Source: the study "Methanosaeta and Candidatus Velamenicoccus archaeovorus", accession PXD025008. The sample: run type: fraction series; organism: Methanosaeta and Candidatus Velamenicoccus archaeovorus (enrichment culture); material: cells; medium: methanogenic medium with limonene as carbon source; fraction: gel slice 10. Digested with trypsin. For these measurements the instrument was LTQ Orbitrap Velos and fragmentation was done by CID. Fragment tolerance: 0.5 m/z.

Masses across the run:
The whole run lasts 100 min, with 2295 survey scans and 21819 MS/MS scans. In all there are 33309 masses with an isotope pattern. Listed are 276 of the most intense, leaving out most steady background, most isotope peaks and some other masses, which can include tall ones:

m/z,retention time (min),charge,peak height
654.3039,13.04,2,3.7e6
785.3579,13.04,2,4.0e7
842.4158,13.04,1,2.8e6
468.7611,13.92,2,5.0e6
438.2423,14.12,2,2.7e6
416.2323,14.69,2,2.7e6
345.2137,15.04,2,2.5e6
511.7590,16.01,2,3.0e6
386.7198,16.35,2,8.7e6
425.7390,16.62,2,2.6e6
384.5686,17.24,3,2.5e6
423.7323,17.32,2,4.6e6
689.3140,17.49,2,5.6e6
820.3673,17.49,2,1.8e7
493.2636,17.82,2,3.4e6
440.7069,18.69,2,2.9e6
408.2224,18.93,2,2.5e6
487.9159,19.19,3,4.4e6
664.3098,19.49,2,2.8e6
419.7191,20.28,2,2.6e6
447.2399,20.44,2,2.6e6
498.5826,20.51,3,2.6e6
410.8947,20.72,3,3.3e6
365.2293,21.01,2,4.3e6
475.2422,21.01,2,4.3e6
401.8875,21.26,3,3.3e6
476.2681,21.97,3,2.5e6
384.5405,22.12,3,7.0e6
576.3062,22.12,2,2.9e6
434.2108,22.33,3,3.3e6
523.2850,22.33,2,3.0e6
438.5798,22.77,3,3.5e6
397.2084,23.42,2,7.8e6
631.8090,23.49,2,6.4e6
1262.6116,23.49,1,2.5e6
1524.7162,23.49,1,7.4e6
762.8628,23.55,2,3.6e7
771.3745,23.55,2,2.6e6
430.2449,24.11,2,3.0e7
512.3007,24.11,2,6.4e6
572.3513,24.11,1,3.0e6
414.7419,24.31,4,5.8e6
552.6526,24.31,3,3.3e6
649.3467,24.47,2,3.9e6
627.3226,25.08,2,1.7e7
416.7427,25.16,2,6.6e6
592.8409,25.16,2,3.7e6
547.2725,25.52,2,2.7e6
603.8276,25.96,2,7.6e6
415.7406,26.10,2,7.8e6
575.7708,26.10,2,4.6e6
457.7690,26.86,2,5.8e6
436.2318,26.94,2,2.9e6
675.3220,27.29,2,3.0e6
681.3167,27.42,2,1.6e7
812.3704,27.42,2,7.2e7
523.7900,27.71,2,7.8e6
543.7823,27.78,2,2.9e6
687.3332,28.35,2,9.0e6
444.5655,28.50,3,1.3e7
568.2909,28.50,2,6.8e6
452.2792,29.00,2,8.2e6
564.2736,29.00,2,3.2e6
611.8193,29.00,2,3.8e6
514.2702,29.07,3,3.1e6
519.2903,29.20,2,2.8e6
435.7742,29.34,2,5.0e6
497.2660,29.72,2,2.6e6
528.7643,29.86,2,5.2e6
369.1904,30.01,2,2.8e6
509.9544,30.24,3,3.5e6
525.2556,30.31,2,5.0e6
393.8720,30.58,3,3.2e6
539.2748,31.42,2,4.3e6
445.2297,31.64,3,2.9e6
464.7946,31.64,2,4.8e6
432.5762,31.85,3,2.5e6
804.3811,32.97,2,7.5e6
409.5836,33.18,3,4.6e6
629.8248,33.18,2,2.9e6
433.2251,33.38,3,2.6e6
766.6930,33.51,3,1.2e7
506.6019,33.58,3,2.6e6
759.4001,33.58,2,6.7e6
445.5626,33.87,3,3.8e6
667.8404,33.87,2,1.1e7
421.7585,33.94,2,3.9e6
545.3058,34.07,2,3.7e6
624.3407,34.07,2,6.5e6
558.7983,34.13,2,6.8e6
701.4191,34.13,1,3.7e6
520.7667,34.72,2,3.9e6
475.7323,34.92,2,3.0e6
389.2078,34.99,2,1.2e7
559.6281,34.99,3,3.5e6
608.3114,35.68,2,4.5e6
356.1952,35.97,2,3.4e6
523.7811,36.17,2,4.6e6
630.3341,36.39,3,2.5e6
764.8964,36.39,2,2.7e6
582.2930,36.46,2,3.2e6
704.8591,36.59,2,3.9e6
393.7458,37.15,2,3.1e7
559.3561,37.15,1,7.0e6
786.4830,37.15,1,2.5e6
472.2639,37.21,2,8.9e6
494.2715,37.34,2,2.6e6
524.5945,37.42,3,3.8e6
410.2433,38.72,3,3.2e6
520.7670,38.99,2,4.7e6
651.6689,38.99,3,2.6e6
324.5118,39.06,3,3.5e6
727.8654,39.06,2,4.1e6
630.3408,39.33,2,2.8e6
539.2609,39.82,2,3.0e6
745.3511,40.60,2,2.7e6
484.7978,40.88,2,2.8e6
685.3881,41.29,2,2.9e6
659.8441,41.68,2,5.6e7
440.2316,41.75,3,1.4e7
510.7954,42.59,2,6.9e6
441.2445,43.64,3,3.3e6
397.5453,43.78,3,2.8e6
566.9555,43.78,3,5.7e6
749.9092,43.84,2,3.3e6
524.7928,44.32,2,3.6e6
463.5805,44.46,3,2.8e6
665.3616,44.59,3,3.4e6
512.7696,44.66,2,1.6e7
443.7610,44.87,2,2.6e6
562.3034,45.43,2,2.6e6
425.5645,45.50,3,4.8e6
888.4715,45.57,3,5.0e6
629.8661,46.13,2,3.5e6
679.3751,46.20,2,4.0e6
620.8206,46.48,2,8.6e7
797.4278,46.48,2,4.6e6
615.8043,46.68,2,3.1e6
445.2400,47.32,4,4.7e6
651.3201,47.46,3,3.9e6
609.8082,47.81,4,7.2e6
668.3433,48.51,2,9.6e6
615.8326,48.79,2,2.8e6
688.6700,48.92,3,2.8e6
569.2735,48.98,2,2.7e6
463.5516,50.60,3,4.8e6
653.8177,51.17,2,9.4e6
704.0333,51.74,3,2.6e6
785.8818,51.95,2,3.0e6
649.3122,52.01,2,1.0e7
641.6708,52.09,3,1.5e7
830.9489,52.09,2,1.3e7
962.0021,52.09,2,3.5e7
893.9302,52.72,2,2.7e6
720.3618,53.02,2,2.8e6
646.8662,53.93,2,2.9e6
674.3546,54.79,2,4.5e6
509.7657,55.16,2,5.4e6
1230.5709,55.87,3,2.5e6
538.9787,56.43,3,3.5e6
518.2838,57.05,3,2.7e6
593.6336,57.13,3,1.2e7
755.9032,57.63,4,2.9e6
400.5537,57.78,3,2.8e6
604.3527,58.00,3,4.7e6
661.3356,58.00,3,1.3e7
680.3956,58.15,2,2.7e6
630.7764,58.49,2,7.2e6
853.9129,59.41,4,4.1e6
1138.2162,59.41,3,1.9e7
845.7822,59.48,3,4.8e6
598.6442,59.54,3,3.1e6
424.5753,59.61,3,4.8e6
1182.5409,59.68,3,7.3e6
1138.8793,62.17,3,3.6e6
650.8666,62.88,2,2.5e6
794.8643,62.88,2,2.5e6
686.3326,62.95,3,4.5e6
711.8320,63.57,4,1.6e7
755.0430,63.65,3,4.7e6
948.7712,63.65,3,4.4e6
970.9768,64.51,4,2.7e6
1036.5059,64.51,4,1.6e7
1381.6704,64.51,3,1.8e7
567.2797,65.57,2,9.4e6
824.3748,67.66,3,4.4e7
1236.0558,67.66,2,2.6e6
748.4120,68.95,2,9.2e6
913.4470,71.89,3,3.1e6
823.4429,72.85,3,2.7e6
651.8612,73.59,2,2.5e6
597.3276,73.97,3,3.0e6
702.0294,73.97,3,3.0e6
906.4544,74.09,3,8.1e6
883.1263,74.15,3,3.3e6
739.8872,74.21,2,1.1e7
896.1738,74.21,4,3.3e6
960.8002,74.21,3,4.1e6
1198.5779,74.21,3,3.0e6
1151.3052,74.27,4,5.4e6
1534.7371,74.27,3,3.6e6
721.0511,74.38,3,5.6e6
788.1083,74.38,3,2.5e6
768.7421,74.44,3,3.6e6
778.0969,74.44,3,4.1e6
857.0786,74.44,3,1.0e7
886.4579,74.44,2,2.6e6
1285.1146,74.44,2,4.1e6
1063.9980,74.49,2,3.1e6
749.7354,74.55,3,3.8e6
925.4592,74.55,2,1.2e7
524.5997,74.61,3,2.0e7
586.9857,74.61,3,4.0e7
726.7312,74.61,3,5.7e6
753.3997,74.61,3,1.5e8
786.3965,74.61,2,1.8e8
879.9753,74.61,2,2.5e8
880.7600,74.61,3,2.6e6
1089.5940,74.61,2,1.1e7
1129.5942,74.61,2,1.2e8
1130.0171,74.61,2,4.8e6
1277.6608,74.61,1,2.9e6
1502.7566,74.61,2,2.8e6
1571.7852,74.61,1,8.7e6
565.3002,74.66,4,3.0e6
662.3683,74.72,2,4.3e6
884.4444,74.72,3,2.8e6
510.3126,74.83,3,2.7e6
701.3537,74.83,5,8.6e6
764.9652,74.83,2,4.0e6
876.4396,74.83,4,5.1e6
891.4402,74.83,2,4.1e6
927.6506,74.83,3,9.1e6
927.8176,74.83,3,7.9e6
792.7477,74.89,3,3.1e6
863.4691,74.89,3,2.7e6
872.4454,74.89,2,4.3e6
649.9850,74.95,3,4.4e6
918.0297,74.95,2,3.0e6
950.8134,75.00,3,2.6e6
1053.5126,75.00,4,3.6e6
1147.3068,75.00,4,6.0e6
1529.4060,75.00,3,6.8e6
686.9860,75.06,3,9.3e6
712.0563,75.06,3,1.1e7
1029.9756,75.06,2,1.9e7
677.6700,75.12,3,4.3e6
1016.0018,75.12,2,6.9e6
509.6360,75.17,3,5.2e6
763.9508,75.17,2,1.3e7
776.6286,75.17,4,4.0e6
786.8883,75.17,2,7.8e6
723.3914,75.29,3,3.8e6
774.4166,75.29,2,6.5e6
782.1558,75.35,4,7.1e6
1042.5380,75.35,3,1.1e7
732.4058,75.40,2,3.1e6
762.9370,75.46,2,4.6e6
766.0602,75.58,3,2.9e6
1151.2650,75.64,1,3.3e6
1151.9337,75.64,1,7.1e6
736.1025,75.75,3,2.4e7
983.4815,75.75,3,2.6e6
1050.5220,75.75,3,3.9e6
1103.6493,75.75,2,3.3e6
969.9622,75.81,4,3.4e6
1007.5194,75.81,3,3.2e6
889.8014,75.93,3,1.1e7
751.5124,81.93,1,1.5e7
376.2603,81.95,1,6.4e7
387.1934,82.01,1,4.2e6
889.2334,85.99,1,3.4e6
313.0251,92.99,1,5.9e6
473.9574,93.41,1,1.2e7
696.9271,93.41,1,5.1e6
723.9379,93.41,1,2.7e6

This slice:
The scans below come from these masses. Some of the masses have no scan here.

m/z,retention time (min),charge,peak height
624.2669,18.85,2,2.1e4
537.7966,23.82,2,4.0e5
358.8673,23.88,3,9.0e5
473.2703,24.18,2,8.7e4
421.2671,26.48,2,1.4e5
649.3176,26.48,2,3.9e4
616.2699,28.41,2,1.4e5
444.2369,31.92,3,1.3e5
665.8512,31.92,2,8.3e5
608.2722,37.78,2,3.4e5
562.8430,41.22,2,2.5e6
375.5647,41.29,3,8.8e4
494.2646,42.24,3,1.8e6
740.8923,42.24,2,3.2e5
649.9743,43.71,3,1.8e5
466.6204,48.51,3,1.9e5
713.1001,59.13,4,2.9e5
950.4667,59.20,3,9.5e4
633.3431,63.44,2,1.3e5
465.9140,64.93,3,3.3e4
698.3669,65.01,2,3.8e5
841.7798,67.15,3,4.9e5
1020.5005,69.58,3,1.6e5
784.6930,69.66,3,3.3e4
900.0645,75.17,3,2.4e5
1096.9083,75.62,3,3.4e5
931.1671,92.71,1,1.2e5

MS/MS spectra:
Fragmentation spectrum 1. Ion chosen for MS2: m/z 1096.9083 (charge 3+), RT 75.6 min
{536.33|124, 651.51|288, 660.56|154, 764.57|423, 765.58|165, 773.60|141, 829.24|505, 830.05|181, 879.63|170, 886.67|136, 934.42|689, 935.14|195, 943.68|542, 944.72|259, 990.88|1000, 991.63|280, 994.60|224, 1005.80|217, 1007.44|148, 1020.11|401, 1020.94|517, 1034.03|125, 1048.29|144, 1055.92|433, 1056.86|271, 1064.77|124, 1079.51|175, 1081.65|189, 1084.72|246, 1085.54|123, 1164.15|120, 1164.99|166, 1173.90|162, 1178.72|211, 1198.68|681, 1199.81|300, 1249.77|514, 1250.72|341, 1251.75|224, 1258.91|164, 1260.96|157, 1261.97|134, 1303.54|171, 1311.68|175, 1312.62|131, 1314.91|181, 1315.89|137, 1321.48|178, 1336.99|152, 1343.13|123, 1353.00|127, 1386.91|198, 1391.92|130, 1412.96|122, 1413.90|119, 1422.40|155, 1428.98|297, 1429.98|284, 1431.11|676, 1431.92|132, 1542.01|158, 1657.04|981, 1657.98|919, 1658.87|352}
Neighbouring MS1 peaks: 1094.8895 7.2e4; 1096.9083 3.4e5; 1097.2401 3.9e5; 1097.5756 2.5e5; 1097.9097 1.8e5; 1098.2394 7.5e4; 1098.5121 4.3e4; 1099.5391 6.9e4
Proposed sequence: KLSTSVGDEGGFAPNLQSNEEALGLIIDAITK selected as M+1, probability 65% / KLSTSVGDEGGFAPNLQSN(+0.98)EEALGLIIDAITK, probability 10% / KLSTSVGDEGGFAPN(+0.98)LQSNEEALGLIIDAITK, probability 10% / something else, probability 15%
Fragment matches (best match): 660.56 is y6 | 773.60 is y7 | 886.67 is y8 | 943.68 is y9 | 944.72 is y9 isotope | 1020.11 is y19++ | 1055.92 is y20++ | 1164.15 is b23-H2O++ | 1178.72 is b12 | 1249.77 is b13 | 1250.72 is b13 isotope | 1314.91 is b26++ | 1336.99 is y26++ | 1428.98 is b28++

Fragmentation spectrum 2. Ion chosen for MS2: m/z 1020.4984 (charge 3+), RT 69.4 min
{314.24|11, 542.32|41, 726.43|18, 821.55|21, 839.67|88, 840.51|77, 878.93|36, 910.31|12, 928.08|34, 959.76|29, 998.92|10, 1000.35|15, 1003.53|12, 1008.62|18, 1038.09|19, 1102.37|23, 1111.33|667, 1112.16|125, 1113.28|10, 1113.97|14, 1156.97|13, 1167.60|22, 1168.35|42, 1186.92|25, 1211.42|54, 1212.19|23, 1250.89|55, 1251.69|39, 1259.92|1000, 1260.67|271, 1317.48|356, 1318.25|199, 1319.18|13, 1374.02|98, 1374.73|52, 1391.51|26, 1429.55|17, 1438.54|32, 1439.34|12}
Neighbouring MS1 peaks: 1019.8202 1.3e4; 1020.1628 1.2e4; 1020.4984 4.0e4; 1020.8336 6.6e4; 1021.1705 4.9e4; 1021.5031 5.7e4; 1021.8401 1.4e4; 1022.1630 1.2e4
Proposed sequence: AIEIDPSLPSPYYNLGSIYEKEGNFDK, probability 90%
Fragment matches: 314.24 is b3 | 542.32 is b5 | 726.43 is b7 | 821.55 is b8-H2O | 839.67 is b8 | 1111.33 is y19++ | 1211.42 is y21++ | 1259.92 is y22++ | 1317.48 is y23++ | 1374.02 is y24++ | 1438.54 is y25++

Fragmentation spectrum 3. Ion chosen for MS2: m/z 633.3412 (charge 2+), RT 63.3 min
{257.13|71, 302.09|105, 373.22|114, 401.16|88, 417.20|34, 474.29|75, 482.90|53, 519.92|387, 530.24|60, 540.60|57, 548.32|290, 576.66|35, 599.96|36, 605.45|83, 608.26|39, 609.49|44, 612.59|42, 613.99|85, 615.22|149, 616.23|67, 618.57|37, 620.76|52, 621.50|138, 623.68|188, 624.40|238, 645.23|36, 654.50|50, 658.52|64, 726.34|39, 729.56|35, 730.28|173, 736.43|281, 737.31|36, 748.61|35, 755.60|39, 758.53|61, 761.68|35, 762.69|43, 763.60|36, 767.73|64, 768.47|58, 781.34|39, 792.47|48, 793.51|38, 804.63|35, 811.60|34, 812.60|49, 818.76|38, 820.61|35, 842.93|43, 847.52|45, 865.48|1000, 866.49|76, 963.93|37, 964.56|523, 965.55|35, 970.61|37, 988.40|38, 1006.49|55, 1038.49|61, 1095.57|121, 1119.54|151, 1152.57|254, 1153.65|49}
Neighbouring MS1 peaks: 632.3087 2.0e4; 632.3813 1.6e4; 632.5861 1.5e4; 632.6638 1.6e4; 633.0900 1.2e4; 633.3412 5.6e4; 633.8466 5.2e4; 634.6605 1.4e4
Proposed sequence: IGMVEDFTLIK, probability 99%
Fragment matches: 302.09 is b3 | 373.22 is y3 | 401.16 is b4 | 474.29 is y4 | 530.24 is b5 | 548.32 is y9++ | 621.50 is y5 | 624.40 is prec-H2O++ | 645.23 is b6 | 736.43 is y6 | 737.31 is y6 isotope | 792.47 is b7 | 847.52 is y7-H2O | 865.48 is y7 | 866.49 is y7 isotope | 964.56 is y8 | 965.55 is y8 isotope | 988.40 is b9-H2O | 1006.49 is b9 | 1095.57 is y9 | 1119.54 is b10 | 1152.57 is y10 | 1153.65 is y10 isotope

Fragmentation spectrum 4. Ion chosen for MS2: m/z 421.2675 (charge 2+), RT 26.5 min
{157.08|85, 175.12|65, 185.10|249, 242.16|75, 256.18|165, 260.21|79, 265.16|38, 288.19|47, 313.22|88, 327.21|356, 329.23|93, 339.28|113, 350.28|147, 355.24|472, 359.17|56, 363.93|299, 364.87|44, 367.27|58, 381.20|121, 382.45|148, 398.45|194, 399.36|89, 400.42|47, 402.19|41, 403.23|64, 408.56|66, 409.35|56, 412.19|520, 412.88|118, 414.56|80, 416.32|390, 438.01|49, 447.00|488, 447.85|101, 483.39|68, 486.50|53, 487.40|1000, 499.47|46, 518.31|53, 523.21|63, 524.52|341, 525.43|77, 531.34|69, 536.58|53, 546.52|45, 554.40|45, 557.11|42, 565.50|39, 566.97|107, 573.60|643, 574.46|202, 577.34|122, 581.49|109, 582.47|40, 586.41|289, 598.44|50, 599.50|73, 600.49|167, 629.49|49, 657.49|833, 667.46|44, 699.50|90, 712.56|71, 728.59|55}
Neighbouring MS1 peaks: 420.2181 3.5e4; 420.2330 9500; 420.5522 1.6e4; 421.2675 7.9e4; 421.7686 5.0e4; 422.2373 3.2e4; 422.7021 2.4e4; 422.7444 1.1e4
Proposed sequence: LAAVAGALR, probability 98%
Fragment matches: 157.08 is a2 or y1-H2O | 175.12 is y1 | 185.10 is b2 | 256.18 is b3 | 288.19 is y2 | 329.23 is y7++ | 355.24 is b4 | 412.19 is prec-H2O++ | 416.32 is y4 | 483.39 is b6 | 487.40 is y5 | 554.40 is b7 | 586.41 is y6 | 657.49 is y7 | 667.46 is b8

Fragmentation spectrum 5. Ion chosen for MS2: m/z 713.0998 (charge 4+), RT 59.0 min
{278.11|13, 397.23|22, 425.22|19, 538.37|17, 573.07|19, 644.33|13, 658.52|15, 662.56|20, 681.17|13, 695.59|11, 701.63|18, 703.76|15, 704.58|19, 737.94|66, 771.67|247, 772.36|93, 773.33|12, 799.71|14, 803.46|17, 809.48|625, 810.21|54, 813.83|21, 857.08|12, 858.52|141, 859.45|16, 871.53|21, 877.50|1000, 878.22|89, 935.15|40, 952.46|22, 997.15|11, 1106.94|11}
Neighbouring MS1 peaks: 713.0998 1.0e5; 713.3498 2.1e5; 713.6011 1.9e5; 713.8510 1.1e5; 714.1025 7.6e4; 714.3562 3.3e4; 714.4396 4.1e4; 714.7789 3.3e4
Proposed sequence: GYGFITPESGKDVFVHYSAIQGEGYK, probability 90%
Fragment matches: 278.11 is b3 | 397.23 is a4 | 425.22 is b4 | 737.94 is y20+++ | 771.67 is y21+++ | 809.48 is y22+++ | 858.52 is y23+++ | 877.50 is y24+++

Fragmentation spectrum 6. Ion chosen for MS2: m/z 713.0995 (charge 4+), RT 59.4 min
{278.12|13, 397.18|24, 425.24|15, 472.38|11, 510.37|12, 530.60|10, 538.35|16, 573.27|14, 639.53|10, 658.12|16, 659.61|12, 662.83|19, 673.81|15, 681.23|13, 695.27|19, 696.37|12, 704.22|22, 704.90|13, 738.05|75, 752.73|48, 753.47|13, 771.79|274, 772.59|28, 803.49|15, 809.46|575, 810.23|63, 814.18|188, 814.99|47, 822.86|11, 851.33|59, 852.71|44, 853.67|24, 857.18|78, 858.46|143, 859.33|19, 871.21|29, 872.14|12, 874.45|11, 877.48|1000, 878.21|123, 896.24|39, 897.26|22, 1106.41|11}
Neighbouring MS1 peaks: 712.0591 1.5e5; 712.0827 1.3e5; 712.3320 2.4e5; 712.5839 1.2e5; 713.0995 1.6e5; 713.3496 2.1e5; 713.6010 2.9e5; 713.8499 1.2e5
The same precursor as scan 5 and at about the same time. Recurring here: scan 5's y20+++, y21+++, y22+++, y23+++ and y24+++.
Proposed sequence: GYGFITPESGKDVFVHYSAIQGEGYK, probability 90%
Fragment matches: 397.18 is a4 | 738.05 is y20+++ | 771.79 is y21+++ | 809.46 is y22+++ | 857.18 is y15++ | 858.46 is y23+++ | 877.48 is y24+++

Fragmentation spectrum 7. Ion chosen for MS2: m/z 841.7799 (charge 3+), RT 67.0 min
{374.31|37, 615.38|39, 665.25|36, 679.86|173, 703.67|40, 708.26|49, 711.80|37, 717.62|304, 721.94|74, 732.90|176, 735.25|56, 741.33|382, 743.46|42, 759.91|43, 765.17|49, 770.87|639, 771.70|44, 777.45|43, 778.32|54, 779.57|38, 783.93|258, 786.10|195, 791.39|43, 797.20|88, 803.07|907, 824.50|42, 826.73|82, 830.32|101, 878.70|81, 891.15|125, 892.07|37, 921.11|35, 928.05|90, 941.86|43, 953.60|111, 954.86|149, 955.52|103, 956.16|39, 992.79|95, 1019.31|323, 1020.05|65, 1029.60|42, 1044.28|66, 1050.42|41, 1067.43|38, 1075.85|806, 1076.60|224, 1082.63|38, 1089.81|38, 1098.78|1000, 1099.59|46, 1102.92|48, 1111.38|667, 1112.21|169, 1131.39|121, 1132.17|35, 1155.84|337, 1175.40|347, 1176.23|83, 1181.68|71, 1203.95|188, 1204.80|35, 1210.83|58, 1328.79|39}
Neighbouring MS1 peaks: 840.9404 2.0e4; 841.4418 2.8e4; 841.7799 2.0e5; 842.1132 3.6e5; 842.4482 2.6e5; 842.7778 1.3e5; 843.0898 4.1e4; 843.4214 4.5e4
Proposed sequence: VYGDTFGQVDVFNKPIQQIAKGV, probability 99%
Fragment matches: 374.31 is y4 | 615.38 is y6 | 743.46 is y7 | 783.93 is b21+++ | 786.10 is b14++ | 803.07 is b22+++ | 891.15 is b16++ | 921.11 is y17++ | 953.60 is y9 | 954.86 is b17++ | 1019.31 is b18++ | 1075.85 is b19++ | 1082.63 is b10 | 1111.38 is b20++ | 1131.39 is y21++ | 1175.40 is b21++ | 1181.68 is b11 | 1203.95 is b22++ or y22-H2O++ | 1328.79 is b12

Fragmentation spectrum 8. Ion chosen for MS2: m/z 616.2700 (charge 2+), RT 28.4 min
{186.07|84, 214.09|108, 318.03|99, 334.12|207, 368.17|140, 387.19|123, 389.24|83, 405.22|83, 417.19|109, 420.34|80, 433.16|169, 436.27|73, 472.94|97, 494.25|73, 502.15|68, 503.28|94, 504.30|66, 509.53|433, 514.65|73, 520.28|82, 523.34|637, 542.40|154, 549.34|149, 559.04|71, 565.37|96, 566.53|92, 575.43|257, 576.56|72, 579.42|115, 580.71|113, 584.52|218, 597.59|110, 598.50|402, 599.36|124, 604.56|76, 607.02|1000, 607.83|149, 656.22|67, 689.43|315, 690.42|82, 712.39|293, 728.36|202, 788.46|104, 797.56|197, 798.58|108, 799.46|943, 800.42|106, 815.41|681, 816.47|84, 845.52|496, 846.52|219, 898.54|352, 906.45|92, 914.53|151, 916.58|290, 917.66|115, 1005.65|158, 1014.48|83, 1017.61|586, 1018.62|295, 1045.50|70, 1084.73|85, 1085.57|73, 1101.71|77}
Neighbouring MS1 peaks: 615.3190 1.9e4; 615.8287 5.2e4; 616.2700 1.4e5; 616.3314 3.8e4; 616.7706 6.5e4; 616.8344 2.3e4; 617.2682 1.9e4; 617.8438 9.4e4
Proposed sequence: ADM(+15.99)VSYEAMAK, probability 95%
Fragment matches: 334.12 is b3 | 405.22 is a4 | 420.34 is y4 | 433.16 is b4 | 502.15 is b5-H2O | 520.28 is b5 | 523.34 is y9++ | 549.34 is y5 | 580.71 is y10++ | 607.02 is prec-H2O++ | 712.39 is y6 | 799.46 is y7 | 800.42 is y7 isotope | 898.54 is y8 | 1014.48 is b9 | 1045.50 is y9

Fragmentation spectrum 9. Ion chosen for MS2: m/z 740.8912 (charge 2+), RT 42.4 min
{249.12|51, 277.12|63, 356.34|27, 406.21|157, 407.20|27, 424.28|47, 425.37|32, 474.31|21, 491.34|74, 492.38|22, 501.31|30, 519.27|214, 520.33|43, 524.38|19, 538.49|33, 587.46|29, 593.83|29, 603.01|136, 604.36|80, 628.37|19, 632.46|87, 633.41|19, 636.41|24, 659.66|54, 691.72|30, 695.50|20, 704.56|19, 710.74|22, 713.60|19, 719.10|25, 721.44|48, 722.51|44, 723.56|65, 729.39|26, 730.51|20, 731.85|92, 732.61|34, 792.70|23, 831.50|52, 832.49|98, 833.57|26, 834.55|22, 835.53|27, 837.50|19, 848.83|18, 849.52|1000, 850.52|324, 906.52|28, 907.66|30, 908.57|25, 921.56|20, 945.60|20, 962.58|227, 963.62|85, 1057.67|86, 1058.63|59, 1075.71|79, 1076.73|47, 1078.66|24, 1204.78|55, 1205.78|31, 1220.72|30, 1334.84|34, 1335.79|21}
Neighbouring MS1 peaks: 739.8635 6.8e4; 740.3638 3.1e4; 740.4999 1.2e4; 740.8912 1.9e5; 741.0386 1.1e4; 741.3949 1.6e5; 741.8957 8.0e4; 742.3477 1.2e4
Proposed sequence: YLEIIPGRDYNK, probability 99%
Fragment matches: 277.12 is b2 | 406.21 is b3 | 424.28 is y3 | 491.34 is a4 | 501.31 is b4-H2O | 519.27 is b4 | 520.33 is b4 isotope | 538.49 is y9++ | 603.01 is y10++ | 604.36 is a5 | 632.46 is b5 | 633.41 is b5 isotope | 695.50 is y5 | 729.39 is b6 | 731.85 is prec-H2O++ | 831.50 is y7-H2O | 832.49 is y7-NH3 | 833.57 is y7-NH3 isotope | 849.52 is y7 | 850.52 is y7 isotope | 945.60 is y8-NH3 | 962.58 is y8 | 963.62 is y8 isotope | 1057.67 is b9 | 1075.71 is y9 | 1076.73 is y9 isotope | 1204.78 is y10 | 1205.78 is y10 isotope | 1220.72 is b10 | 1334.84 is b11 | 1335.79 is b11 isotope

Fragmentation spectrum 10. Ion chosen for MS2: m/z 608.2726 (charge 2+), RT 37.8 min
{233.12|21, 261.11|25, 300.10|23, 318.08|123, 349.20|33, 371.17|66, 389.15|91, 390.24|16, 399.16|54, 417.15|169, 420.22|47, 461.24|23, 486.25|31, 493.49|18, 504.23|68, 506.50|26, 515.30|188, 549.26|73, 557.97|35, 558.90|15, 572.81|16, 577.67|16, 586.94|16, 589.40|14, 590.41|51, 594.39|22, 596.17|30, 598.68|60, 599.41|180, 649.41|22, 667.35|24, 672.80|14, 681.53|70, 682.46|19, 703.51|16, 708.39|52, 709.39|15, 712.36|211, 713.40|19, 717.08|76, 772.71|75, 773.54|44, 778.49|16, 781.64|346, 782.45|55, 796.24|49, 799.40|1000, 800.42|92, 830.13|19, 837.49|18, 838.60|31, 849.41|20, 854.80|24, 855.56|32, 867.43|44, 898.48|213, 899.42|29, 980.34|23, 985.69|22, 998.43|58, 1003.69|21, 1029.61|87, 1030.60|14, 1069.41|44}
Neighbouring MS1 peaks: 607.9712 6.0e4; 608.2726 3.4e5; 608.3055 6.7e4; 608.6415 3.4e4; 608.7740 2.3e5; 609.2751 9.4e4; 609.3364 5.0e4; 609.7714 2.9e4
Compared with scan 8, the neutral mass is about 15.99 Da lighter. Shared peaks include that scan's y4, y5, y6, y7 and y8. Shifted by that mass: scan 8's b3 to 318.08, b4 to 417.15, b5 to 504.23, b9 to 998.43, y9 to 1029.61.
Proposed sequence: ADMVSYEAMAK, probability 99%
Fragment matches: 300.10 is b3-H2O | 318.08 is b3 | 349.20 is y3 | 389.15 is a4 | 399.16 is b4-H2O | 417.15 is b4 | 420.22 is y4 | 486.25 is b5-H2O | 504.23 is b5 | 515.30 is y9++ | 549.26 is y5 | 599.41 is prec-H2O++ | 649.41 is b6-H2O | 667.35 is b6 | 712.36 is y6 | 713.40 is y6 isotope | 796.24 is b7 | 799.40 is y7 | 800.42 is y7 isotope | 849.41 is b8-H2O | 867.43 is b8 | 898.48 is y8 | 899.42 is y8 isotope | 980.34 is b9-H2O | 998.43 is b9 | 1029.61 is y9 | 1030.60 is y9 isotope | 1069.41 is b10

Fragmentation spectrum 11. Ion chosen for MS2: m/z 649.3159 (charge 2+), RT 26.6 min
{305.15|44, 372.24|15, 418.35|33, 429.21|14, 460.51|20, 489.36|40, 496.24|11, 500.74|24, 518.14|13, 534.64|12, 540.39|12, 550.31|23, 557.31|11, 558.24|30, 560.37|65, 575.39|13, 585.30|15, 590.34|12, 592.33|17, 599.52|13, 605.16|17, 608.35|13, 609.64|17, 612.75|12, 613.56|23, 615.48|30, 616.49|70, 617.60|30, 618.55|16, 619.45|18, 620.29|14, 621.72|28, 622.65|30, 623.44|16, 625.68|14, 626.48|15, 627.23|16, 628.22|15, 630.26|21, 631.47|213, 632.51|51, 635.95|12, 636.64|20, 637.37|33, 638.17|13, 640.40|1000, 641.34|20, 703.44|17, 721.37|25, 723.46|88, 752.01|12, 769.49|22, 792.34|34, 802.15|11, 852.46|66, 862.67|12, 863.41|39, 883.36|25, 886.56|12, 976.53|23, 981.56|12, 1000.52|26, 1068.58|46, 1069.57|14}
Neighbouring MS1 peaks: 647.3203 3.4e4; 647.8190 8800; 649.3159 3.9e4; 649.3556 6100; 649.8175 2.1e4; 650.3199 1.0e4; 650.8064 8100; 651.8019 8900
Proposed sequence: QTSEEYAALSAK, probability 99%
Fragment matches: 305.15 is y3 | 418.35 is y4 | 489.36 is y5 | 558.24 is b5-NH3 | 560.37 is y6 | 640.40 is prec-H2O++ | 721.37 is b6-NH3 | 723.46 is y7 | 792.34 is b7-NH3 | 863.41 is b8-NH3 | 976.53 is b9-NH3 | 1068.58 is y10 | 1069.57 is y10 isotope

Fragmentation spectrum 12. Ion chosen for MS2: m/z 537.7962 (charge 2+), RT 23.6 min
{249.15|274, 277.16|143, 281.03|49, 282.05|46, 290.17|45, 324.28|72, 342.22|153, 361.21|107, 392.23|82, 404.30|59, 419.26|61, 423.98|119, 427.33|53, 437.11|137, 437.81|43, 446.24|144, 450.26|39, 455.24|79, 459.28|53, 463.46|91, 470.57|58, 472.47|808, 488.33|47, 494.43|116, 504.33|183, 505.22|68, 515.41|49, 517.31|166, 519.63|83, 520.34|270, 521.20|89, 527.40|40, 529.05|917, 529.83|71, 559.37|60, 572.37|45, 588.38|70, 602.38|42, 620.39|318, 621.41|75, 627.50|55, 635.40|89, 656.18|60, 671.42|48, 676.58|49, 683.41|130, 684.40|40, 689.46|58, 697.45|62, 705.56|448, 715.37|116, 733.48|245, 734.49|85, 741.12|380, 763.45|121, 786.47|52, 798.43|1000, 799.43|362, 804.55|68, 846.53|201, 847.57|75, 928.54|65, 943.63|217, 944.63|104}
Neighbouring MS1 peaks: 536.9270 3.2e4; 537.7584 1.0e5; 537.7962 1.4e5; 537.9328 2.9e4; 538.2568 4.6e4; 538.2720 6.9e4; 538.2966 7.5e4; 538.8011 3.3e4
Proposed sequence: MPLLSEKEK, probability 99%
Fragment matches: 324.28 is b3-H2O | 342.22 is b3 | 404.30 is y3 | 423.98 is y7++ | 427.33 is a4 | 455.24 is b4 | 463.46 is y8-H2O++ | 472.47 is y8++ | 515.41 is y4-H2O | 529.05 is prec-H2O++ | 602.38 is y5-H2O | 620.39 is y5 | 621.41 is y5 isotope | 671.42 is b6 | 733.48 is y6 | 734.49 is y6 isotope | 846.53 is y7 | 847.57 is y7 isotope | 928.54 is b8 | 943.63 is y8 | 944.63 is y8 isotope

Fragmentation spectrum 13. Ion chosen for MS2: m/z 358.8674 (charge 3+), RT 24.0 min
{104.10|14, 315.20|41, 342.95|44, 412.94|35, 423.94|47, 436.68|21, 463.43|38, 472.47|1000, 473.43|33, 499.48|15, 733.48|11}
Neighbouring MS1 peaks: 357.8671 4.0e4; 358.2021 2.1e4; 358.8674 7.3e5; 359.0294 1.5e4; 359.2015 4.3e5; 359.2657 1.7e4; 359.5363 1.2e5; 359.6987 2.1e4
The same neutral mass as scan 12, in a different charge state and at about the same time. The peaks in common include scan 12's y6, y7++ and y8++.
Proposed sequence: MPLLSEKEK, probability 90%
Fragment matches: 315.20 is y8+++ | 423.94 is y7++ | 463.43 is y8-H2O++ | 472.47 is y8++ | 733.48 is y6

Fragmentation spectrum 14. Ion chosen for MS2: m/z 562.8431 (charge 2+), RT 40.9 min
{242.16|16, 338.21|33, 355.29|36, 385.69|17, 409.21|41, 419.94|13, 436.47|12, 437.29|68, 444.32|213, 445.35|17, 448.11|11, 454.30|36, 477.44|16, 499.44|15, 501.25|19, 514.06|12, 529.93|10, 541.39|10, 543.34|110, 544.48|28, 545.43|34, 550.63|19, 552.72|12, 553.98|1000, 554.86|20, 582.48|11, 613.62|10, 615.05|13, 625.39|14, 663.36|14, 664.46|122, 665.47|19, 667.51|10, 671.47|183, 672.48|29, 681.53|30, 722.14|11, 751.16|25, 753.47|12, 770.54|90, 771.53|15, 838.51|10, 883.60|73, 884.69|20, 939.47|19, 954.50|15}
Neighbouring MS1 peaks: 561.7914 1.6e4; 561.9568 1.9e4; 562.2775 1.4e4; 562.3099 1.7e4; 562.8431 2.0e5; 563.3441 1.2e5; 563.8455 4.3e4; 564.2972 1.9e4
Proposed sequence: QLLVQVPTAR, probability 99%
Fragment matches: 338.21 is b3-NH3 | 355.29 is b3 | 437.29 is b4-NH3 | 444.32 is y4 | 445.35 is y4 isotope | 454.30 is b4 | 543.34 is y5 | 544.48 is y5 isotope | 553.98 is prec-H2O++ | 664.46 is b6-NH3 | 665.47 is b6-NH3 isotope | 671.47 is y6 | 672.48 is y6 isotope | 681.53 is b6 | 770.54 is y7 | 771.53 is y7 isotope | 883.60 is y8 | 884.69 is y8 isotope

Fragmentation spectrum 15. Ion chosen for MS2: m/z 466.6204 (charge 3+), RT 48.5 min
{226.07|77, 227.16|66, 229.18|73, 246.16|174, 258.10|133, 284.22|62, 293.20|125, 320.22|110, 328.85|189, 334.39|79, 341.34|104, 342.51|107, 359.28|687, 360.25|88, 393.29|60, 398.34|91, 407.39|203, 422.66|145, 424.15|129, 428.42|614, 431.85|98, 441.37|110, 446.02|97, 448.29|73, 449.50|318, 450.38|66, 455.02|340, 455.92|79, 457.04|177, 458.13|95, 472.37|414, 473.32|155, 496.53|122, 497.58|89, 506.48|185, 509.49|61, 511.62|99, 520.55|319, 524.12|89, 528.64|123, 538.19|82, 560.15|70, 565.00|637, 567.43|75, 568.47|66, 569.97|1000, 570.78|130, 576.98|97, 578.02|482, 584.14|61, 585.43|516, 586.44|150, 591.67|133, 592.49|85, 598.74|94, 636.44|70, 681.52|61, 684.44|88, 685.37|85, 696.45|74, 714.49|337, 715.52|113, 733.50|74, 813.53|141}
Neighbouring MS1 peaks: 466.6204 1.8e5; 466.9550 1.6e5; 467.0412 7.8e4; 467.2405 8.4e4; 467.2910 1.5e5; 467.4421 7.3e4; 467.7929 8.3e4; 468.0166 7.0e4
Proposed sequence: DKNKVVELLLAR, probability 99%
Fragment matches: 226.07 is b2-H2O | 246.16 is y2 | 293.20 is b5++ or y5++ | 359.28 is y3 | 360.25 is y3 isotope | 398.34 is b7-H2O++ or y7-H2O++ | 407.39 is b7++ or y7++ | 428.42 is y11+++ | 455.02 is b8-H2O++ | 457.04 is y8++ | 472.37 is y4 | 473.32 is y4 isotope | 520.55 is b9++ | 576.98 is b10++ | 578.02 is y10++ | 585.43 is y5 | 586.44 is y5 isotope | 684.44 is b6 | 696.45 is y6-H2O | 714.49 is y6 | 715.52 is y6 isotope | 813.53 is y7 or b7

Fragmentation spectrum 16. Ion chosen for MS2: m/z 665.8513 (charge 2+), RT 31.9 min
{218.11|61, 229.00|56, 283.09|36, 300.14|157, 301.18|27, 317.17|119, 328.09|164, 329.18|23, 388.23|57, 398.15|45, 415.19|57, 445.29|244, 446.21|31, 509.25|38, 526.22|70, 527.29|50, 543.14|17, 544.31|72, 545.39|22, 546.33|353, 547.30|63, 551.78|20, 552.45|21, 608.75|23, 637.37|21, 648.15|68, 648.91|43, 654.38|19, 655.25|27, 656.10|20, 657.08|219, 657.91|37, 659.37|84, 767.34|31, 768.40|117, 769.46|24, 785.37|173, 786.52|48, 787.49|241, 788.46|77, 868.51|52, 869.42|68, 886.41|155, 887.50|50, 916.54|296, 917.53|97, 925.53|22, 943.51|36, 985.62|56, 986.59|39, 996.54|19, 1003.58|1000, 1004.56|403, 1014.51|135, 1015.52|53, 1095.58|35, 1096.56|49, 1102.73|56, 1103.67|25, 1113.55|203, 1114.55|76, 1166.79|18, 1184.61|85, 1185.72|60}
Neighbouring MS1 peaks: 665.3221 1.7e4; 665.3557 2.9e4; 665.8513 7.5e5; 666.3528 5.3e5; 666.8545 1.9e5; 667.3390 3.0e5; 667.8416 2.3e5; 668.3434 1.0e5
Proposed sequence: GGNVSEQITGAVAK, probability 99%
Fragment matches: 218.11 is y2 | 229.00 is b3 | 300.14 is a4 | 317.17 is y3 | 328.09 is b4 | 388.23 is y4 | 398.15 is b5-NH3 | 415.19 is b5 | 445.29 is y5 | 446.21 is y5 isotope | 526.22 is b6-H2O | 544.31 is b6 | 545.39 is b6 isotope | 546.33 is y6 | 547.30 is y6 isotope | 637.37 is y13++ | 654.38 is b7-H2O | 655.25 is b7-NH3 | 657.08 is prec-H2O++ | 659.37 is y7 | 767.34 is b8-H2O | 768.40 is b8-NH3 | 785.37 is b8 | 786.52 is b8 isotope | 787.49 is y8 | 788.46 is y8 isotope | 868.51 is b9-H2O | 869.42 is b9-NH3 | 886.41 is b9 | 887.50 is b9 isotope | 916.54 is y9 | 917.53 is y9 isotope | 925.53 is b10-H2O | 943.51 is b10 | 985.62 is y10-H2O | 996.54 is b11-H2O | 1003.58 is y10 | 1004.56 is y10 isotope | 1014.51 is b11 | 1015.52 is b11 isotope | 1095.58 is b12-H2O | 1096.56 is b12-NH3 | 1102.73 is y11 | 1103.67 is y11 isotope | 1113.55 is b12 | 1114.55 is b12 isotope | 1184.61 is b13 | 1185.72 is b13 isotope

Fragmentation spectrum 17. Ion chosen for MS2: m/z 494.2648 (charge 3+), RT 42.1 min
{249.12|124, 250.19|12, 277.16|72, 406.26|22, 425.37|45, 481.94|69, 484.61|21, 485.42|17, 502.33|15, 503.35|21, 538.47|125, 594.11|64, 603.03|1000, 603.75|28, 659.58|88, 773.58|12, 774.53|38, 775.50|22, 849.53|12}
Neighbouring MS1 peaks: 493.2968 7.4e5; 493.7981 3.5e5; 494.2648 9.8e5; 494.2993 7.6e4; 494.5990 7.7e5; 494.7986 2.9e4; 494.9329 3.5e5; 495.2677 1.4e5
Same neutral mass as scan 9, at another charge and at about the same time. The peaks in common include scan 9's b2, y7, y9++ and y10++.
Proposed sequence: YLEIIPGRDYNK, probability 90%
Fragment matches: 249.12 is a2 | 277.16 is b2 | 425.37 is y7++ | 481.94 is y8++ | 538.47 is y9++ | 603.03 is y10++ | 659.58 is y11++ | 849.53 is y7

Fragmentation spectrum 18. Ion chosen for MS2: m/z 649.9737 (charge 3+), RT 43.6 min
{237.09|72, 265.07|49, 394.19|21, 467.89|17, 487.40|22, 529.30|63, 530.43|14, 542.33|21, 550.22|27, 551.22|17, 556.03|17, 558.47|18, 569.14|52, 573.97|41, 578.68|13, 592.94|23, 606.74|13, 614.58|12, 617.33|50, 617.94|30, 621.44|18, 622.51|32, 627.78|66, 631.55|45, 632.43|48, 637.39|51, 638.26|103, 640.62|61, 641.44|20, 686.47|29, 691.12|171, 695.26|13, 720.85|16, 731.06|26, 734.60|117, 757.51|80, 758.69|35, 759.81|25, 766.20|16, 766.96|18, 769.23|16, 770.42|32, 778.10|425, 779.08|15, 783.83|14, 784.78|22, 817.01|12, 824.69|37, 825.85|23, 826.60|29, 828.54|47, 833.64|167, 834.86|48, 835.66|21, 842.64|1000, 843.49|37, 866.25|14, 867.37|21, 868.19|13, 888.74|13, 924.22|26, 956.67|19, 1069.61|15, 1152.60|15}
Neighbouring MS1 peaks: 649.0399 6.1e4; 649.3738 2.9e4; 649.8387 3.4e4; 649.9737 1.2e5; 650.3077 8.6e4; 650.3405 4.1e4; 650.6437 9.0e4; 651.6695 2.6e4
Proposed sequence: TYESSFSPDFEQNKLR, probability 99%
Fragment matches: 237.09 is a2 | 265.07 is b2 | 394.19 is b3 | 550.22 is b5-H2O | 573.97 is y9++ | 617.33 is y10++ | 691.12 is y11++ | 734.60 is y12++ | 770.42 is y6-NH3 | 778.10 is y13++ | 833.64 is y14-H2O++ | 842.64 is y14++ | 924.22 is y15++

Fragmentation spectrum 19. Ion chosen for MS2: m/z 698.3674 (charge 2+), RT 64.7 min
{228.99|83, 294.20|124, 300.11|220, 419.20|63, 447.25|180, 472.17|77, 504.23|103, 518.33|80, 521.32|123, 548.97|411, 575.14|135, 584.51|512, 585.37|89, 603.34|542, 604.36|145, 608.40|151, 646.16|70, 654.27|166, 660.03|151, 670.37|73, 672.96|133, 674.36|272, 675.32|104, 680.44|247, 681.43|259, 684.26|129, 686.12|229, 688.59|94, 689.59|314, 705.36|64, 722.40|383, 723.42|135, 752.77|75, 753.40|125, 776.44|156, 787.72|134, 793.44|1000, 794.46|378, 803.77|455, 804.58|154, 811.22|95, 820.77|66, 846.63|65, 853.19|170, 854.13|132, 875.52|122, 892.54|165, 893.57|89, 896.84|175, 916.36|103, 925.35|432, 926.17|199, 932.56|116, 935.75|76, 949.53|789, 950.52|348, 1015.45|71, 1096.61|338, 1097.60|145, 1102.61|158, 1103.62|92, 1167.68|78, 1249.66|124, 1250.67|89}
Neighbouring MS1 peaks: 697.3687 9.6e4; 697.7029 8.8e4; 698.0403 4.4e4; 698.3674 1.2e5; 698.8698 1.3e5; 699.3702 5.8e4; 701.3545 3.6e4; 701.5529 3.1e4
Proposed sequence: DLAFGVANSNLFK, probability 99%
Fragment matches: 294.20 is y2 | 300.11 is b3 | 419.20 is a4 | 447.25 is b4 | 504.23 is b5 | 521.32 is y4 | 548.97 is y10++ | 584.51 is y11++ | 603.34 is b6 | 604.36 is b6 isotope | 608.40 is y5 | 674.36 is b7 | 675.32 is b7 isotope | 689.59 is prec-H2O++ | 705.36 is y6-NH3 | 722.40 is y6 | 723.42 is y6 isotope | 776.44 is y7-NH3 | 793.44 is y7 | 794.46 is y7 isotope | 875.52 is b9 or y8-NH3 | 892.54 is y8 | 893.57 is y8 isotope | 949.53 is y9 | 950.52 is y9 isotope | 1096.61 is y10 | 1097.60 is y10 isotope | 1102.61 is b11 | 1103.62 is b11 isotope | 1167.68 is y11 | 1249.66 is b12 | 1250.67 is b12 isotope

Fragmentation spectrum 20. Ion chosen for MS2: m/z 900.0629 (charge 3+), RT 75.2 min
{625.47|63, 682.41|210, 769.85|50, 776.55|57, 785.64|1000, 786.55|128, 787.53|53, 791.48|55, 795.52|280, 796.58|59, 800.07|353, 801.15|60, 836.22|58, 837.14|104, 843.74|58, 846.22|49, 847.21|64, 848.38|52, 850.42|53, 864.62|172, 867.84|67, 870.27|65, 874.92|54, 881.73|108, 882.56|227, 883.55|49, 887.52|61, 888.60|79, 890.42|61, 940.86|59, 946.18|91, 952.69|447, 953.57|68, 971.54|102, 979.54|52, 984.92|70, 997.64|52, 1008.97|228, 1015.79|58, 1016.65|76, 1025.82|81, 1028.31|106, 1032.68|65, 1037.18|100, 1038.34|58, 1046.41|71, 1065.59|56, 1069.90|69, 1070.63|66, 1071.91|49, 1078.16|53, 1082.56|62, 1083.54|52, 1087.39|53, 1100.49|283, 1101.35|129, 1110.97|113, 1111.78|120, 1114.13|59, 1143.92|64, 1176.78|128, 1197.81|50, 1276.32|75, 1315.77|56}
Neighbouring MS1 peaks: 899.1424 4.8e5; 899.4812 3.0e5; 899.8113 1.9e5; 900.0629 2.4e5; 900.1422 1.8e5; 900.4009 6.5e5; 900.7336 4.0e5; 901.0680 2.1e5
Proposed sequence: VMADDFEYEPWGSYNVIGFMAEK, probability 90%
Fragment matches: 625.47 is y5 | 682.41 is y6 | 795.52 is y7 | 796.58 is y7 isotope | 800.07 is y14++ | 837.14 is b14-H2O++ | 864.62 is y15++ | 946.18 is y16++ | 952.69 is b16++ | 971.54 is b8 | 1008.97 is b17++ | 1100.49 is b9 | 1101.35 is b9 isotope | 1110.97 is b19++ | 1176.78 is b20++ | 1315.77 is y12

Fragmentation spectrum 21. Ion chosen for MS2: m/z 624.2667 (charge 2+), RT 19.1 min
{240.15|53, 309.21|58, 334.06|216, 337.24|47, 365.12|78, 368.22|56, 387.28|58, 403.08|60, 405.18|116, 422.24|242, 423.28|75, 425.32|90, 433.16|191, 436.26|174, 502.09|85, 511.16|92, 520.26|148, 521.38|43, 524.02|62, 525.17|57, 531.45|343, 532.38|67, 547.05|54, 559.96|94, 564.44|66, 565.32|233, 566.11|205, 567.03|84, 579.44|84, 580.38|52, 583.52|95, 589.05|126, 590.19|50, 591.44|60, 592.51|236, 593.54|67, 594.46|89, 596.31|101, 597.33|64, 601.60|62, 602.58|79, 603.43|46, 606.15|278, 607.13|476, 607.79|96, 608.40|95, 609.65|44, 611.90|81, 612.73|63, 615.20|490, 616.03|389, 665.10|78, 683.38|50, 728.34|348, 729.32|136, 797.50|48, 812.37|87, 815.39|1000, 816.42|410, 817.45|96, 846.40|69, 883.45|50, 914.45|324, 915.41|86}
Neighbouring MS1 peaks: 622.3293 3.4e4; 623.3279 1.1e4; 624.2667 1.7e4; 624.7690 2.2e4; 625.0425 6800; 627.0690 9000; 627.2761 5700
Compared with scan 8, the neutral mass is about 15.99 Da heavier. Recurring here: that scan's b3, b4 and b5. Moved by the same mass: scan 8's y4 to 436.26, y5 to 565.32, y6 to 728.34, y7 to 815.39, y8 to 914.45.
Proposed sequence: ADM(+15.99)VSYEAM(+15.99)AK, probability 99%
Fragment matches: 334.06 is b3 | 365.12 is y3 | 405.18 is a4 | 433.16 is b4 | 436.26 is y4 | 520.26 is b5 | 521.38 is b5 isotope | 531.45 is y9++ | 565.32 is y5 | 589.05 is y10++ | 615.20 is prec-H2O++ | 683.38 is b6 | 728.34 is y6 | 729.32 is y6 isotope | 812.37 is b7 | 815.39 is y7 | 816.42 is y7 isotope | 883.45 is b8 | 914.45 is y8 | 915.41 is y8 isotope

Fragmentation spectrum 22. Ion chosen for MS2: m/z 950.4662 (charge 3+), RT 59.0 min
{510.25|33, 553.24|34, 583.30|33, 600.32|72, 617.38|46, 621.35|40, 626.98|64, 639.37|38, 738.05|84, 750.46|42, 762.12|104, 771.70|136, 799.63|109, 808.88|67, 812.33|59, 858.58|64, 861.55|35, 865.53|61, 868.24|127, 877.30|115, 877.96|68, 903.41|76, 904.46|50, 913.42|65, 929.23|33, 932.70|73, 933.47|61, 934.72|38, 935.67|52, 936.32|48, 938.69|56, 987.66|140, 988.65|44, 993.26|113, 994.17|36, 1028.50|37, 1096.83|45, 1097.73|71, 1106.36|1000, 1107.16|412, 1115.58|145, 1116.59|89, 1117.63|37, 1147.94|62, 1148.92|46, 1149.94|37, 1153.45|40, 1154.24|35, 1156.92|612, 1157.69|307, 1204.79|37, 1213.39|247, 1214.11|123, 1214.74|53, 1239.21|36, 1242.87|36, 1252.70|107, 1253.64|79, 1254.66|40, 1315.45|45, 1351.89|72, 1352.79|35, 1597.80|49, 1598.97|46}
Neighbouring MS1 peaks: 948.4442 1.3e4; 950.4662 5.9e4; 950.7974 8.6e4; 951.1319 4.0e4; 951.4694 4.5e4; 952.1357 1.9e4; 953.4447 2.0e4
Same neutral mass as scan 5, in a different charge state and at about the same time. Recurring here: scan 5's y20+++, y21+++ and y24+++.
Proposed sequence: GYGFITPESGKDVFVHYSAIQGEGYK, probability 90%
Fragment matches: 621.35 is b6-H2O | 639.37 is b6 | 738.05 is y20+++ | 771.70 is y21+++ | 799.63 is y14++ or b15++ | 868.24 is b16++ | 877.30 is y24+++ | 993.26 is y18++ or b18++ | 1028.50 is b19++ | 1106.36 is y20++ | 1115.58 is y10 | 1116.59 is y10 isotope | 1156.92 is y21++ | 1213.39 is y22++ | 1252.70 is y11 or b12 | 1315.45 is y24++

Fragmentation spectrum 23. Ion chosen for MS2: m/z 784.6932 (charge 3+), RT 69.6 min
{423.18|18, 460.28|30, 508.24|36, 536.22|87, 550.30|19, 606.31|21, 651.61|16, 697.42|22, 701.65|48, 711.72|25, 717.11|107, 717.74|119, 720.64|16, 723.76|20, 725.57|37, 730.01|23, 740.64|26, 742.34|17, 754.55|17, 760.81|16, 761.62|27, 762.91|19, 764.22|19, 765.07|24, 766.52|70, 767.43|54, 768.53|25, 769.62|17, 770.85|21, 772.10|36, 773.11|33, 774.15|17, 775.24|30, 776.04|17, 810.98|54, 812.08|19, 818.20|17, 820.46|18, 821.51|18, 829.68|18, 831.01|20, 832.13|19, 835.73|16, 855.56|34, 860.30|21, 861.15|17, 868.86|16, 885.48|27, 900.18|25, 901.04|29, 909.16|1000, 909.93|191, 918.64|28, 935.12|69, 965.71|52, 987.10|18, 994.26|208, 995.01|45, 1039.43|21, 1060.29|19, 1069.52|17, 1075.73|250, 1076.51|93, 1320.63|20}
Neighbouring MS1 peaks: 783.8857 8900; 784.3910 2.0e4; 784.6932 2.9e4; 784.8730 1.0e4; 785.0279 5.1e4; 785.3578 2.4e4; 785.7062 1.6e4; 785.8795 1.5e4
Proposed sequence: AMYGLPVGGGFHNGASAWDWMK, probability 90%
Fragment matches: 536.22 is b5 | 717.74 is y20+++ | 725.57 is y12++ | 810.98 is y15++ | 860.30 is y16++ | 885.48 is b10-H2O | 909.16 is y17++ | 965.71 is y18++ | 994.26 is y19++ or y8 | 1075.73 is y20++

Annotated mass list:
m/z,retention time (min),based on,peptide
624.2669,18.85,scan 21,ADM(+15.99)VSYEAM(+15.99)AK
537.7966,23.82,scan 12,MPLLSEKEK
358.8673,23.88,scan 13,MPLLSEKEK
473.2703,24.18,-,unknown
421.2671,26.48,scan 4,LAAVAGALR
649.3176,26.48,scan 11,QTSEEYAALSAK
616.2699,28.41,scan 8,ADM(+15.99)VSYEAMAK
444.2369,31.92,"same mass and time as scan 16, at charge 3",GGNVSEQITGAVAK
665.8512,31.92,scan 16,GGNVSEQITGAVAK
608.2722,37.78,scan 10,ADMVSYEAMAK
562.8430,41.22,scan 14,QLLVQVPTAR
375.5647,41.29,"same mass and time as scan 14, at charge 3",QLLVQVPTAR
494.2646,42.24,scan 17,YLEIIPGRDYNK
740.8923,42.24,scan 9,YLEIIPGRDYNK
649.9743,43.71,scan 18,TYESSFSPDFEQNKLR
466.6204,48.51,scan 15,DKNKVVELLLAR
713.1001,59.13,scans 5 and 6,GYGFITPESGKDVFVHYSAIQGEGYK
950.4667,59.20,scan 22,GYGFITPESGKDVFVHYSAIQGEGYK
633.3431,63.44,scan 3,IGMVEDFTLIK
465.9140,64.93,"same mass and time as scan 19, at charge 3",DLAFGVANSNLFK
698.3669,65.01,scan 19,DLAFGVANSNLFK
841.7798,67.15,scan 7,VYGDTFGQVDVFNKPIQQIAKGV
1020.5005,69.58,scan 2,AIEIDPSLPSPYYNLGSIYEKEGNFDK
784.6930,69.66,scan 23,AMYGLPVGGGFHNGASAWDWMK
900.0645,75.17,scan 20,VMADDFEYEPWGSYNVIGFMAEK
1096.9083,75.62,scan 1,KLSTSVGDEGGFAPNLQSNEEALGLIIDAITK selected as M+1 (uncertain)
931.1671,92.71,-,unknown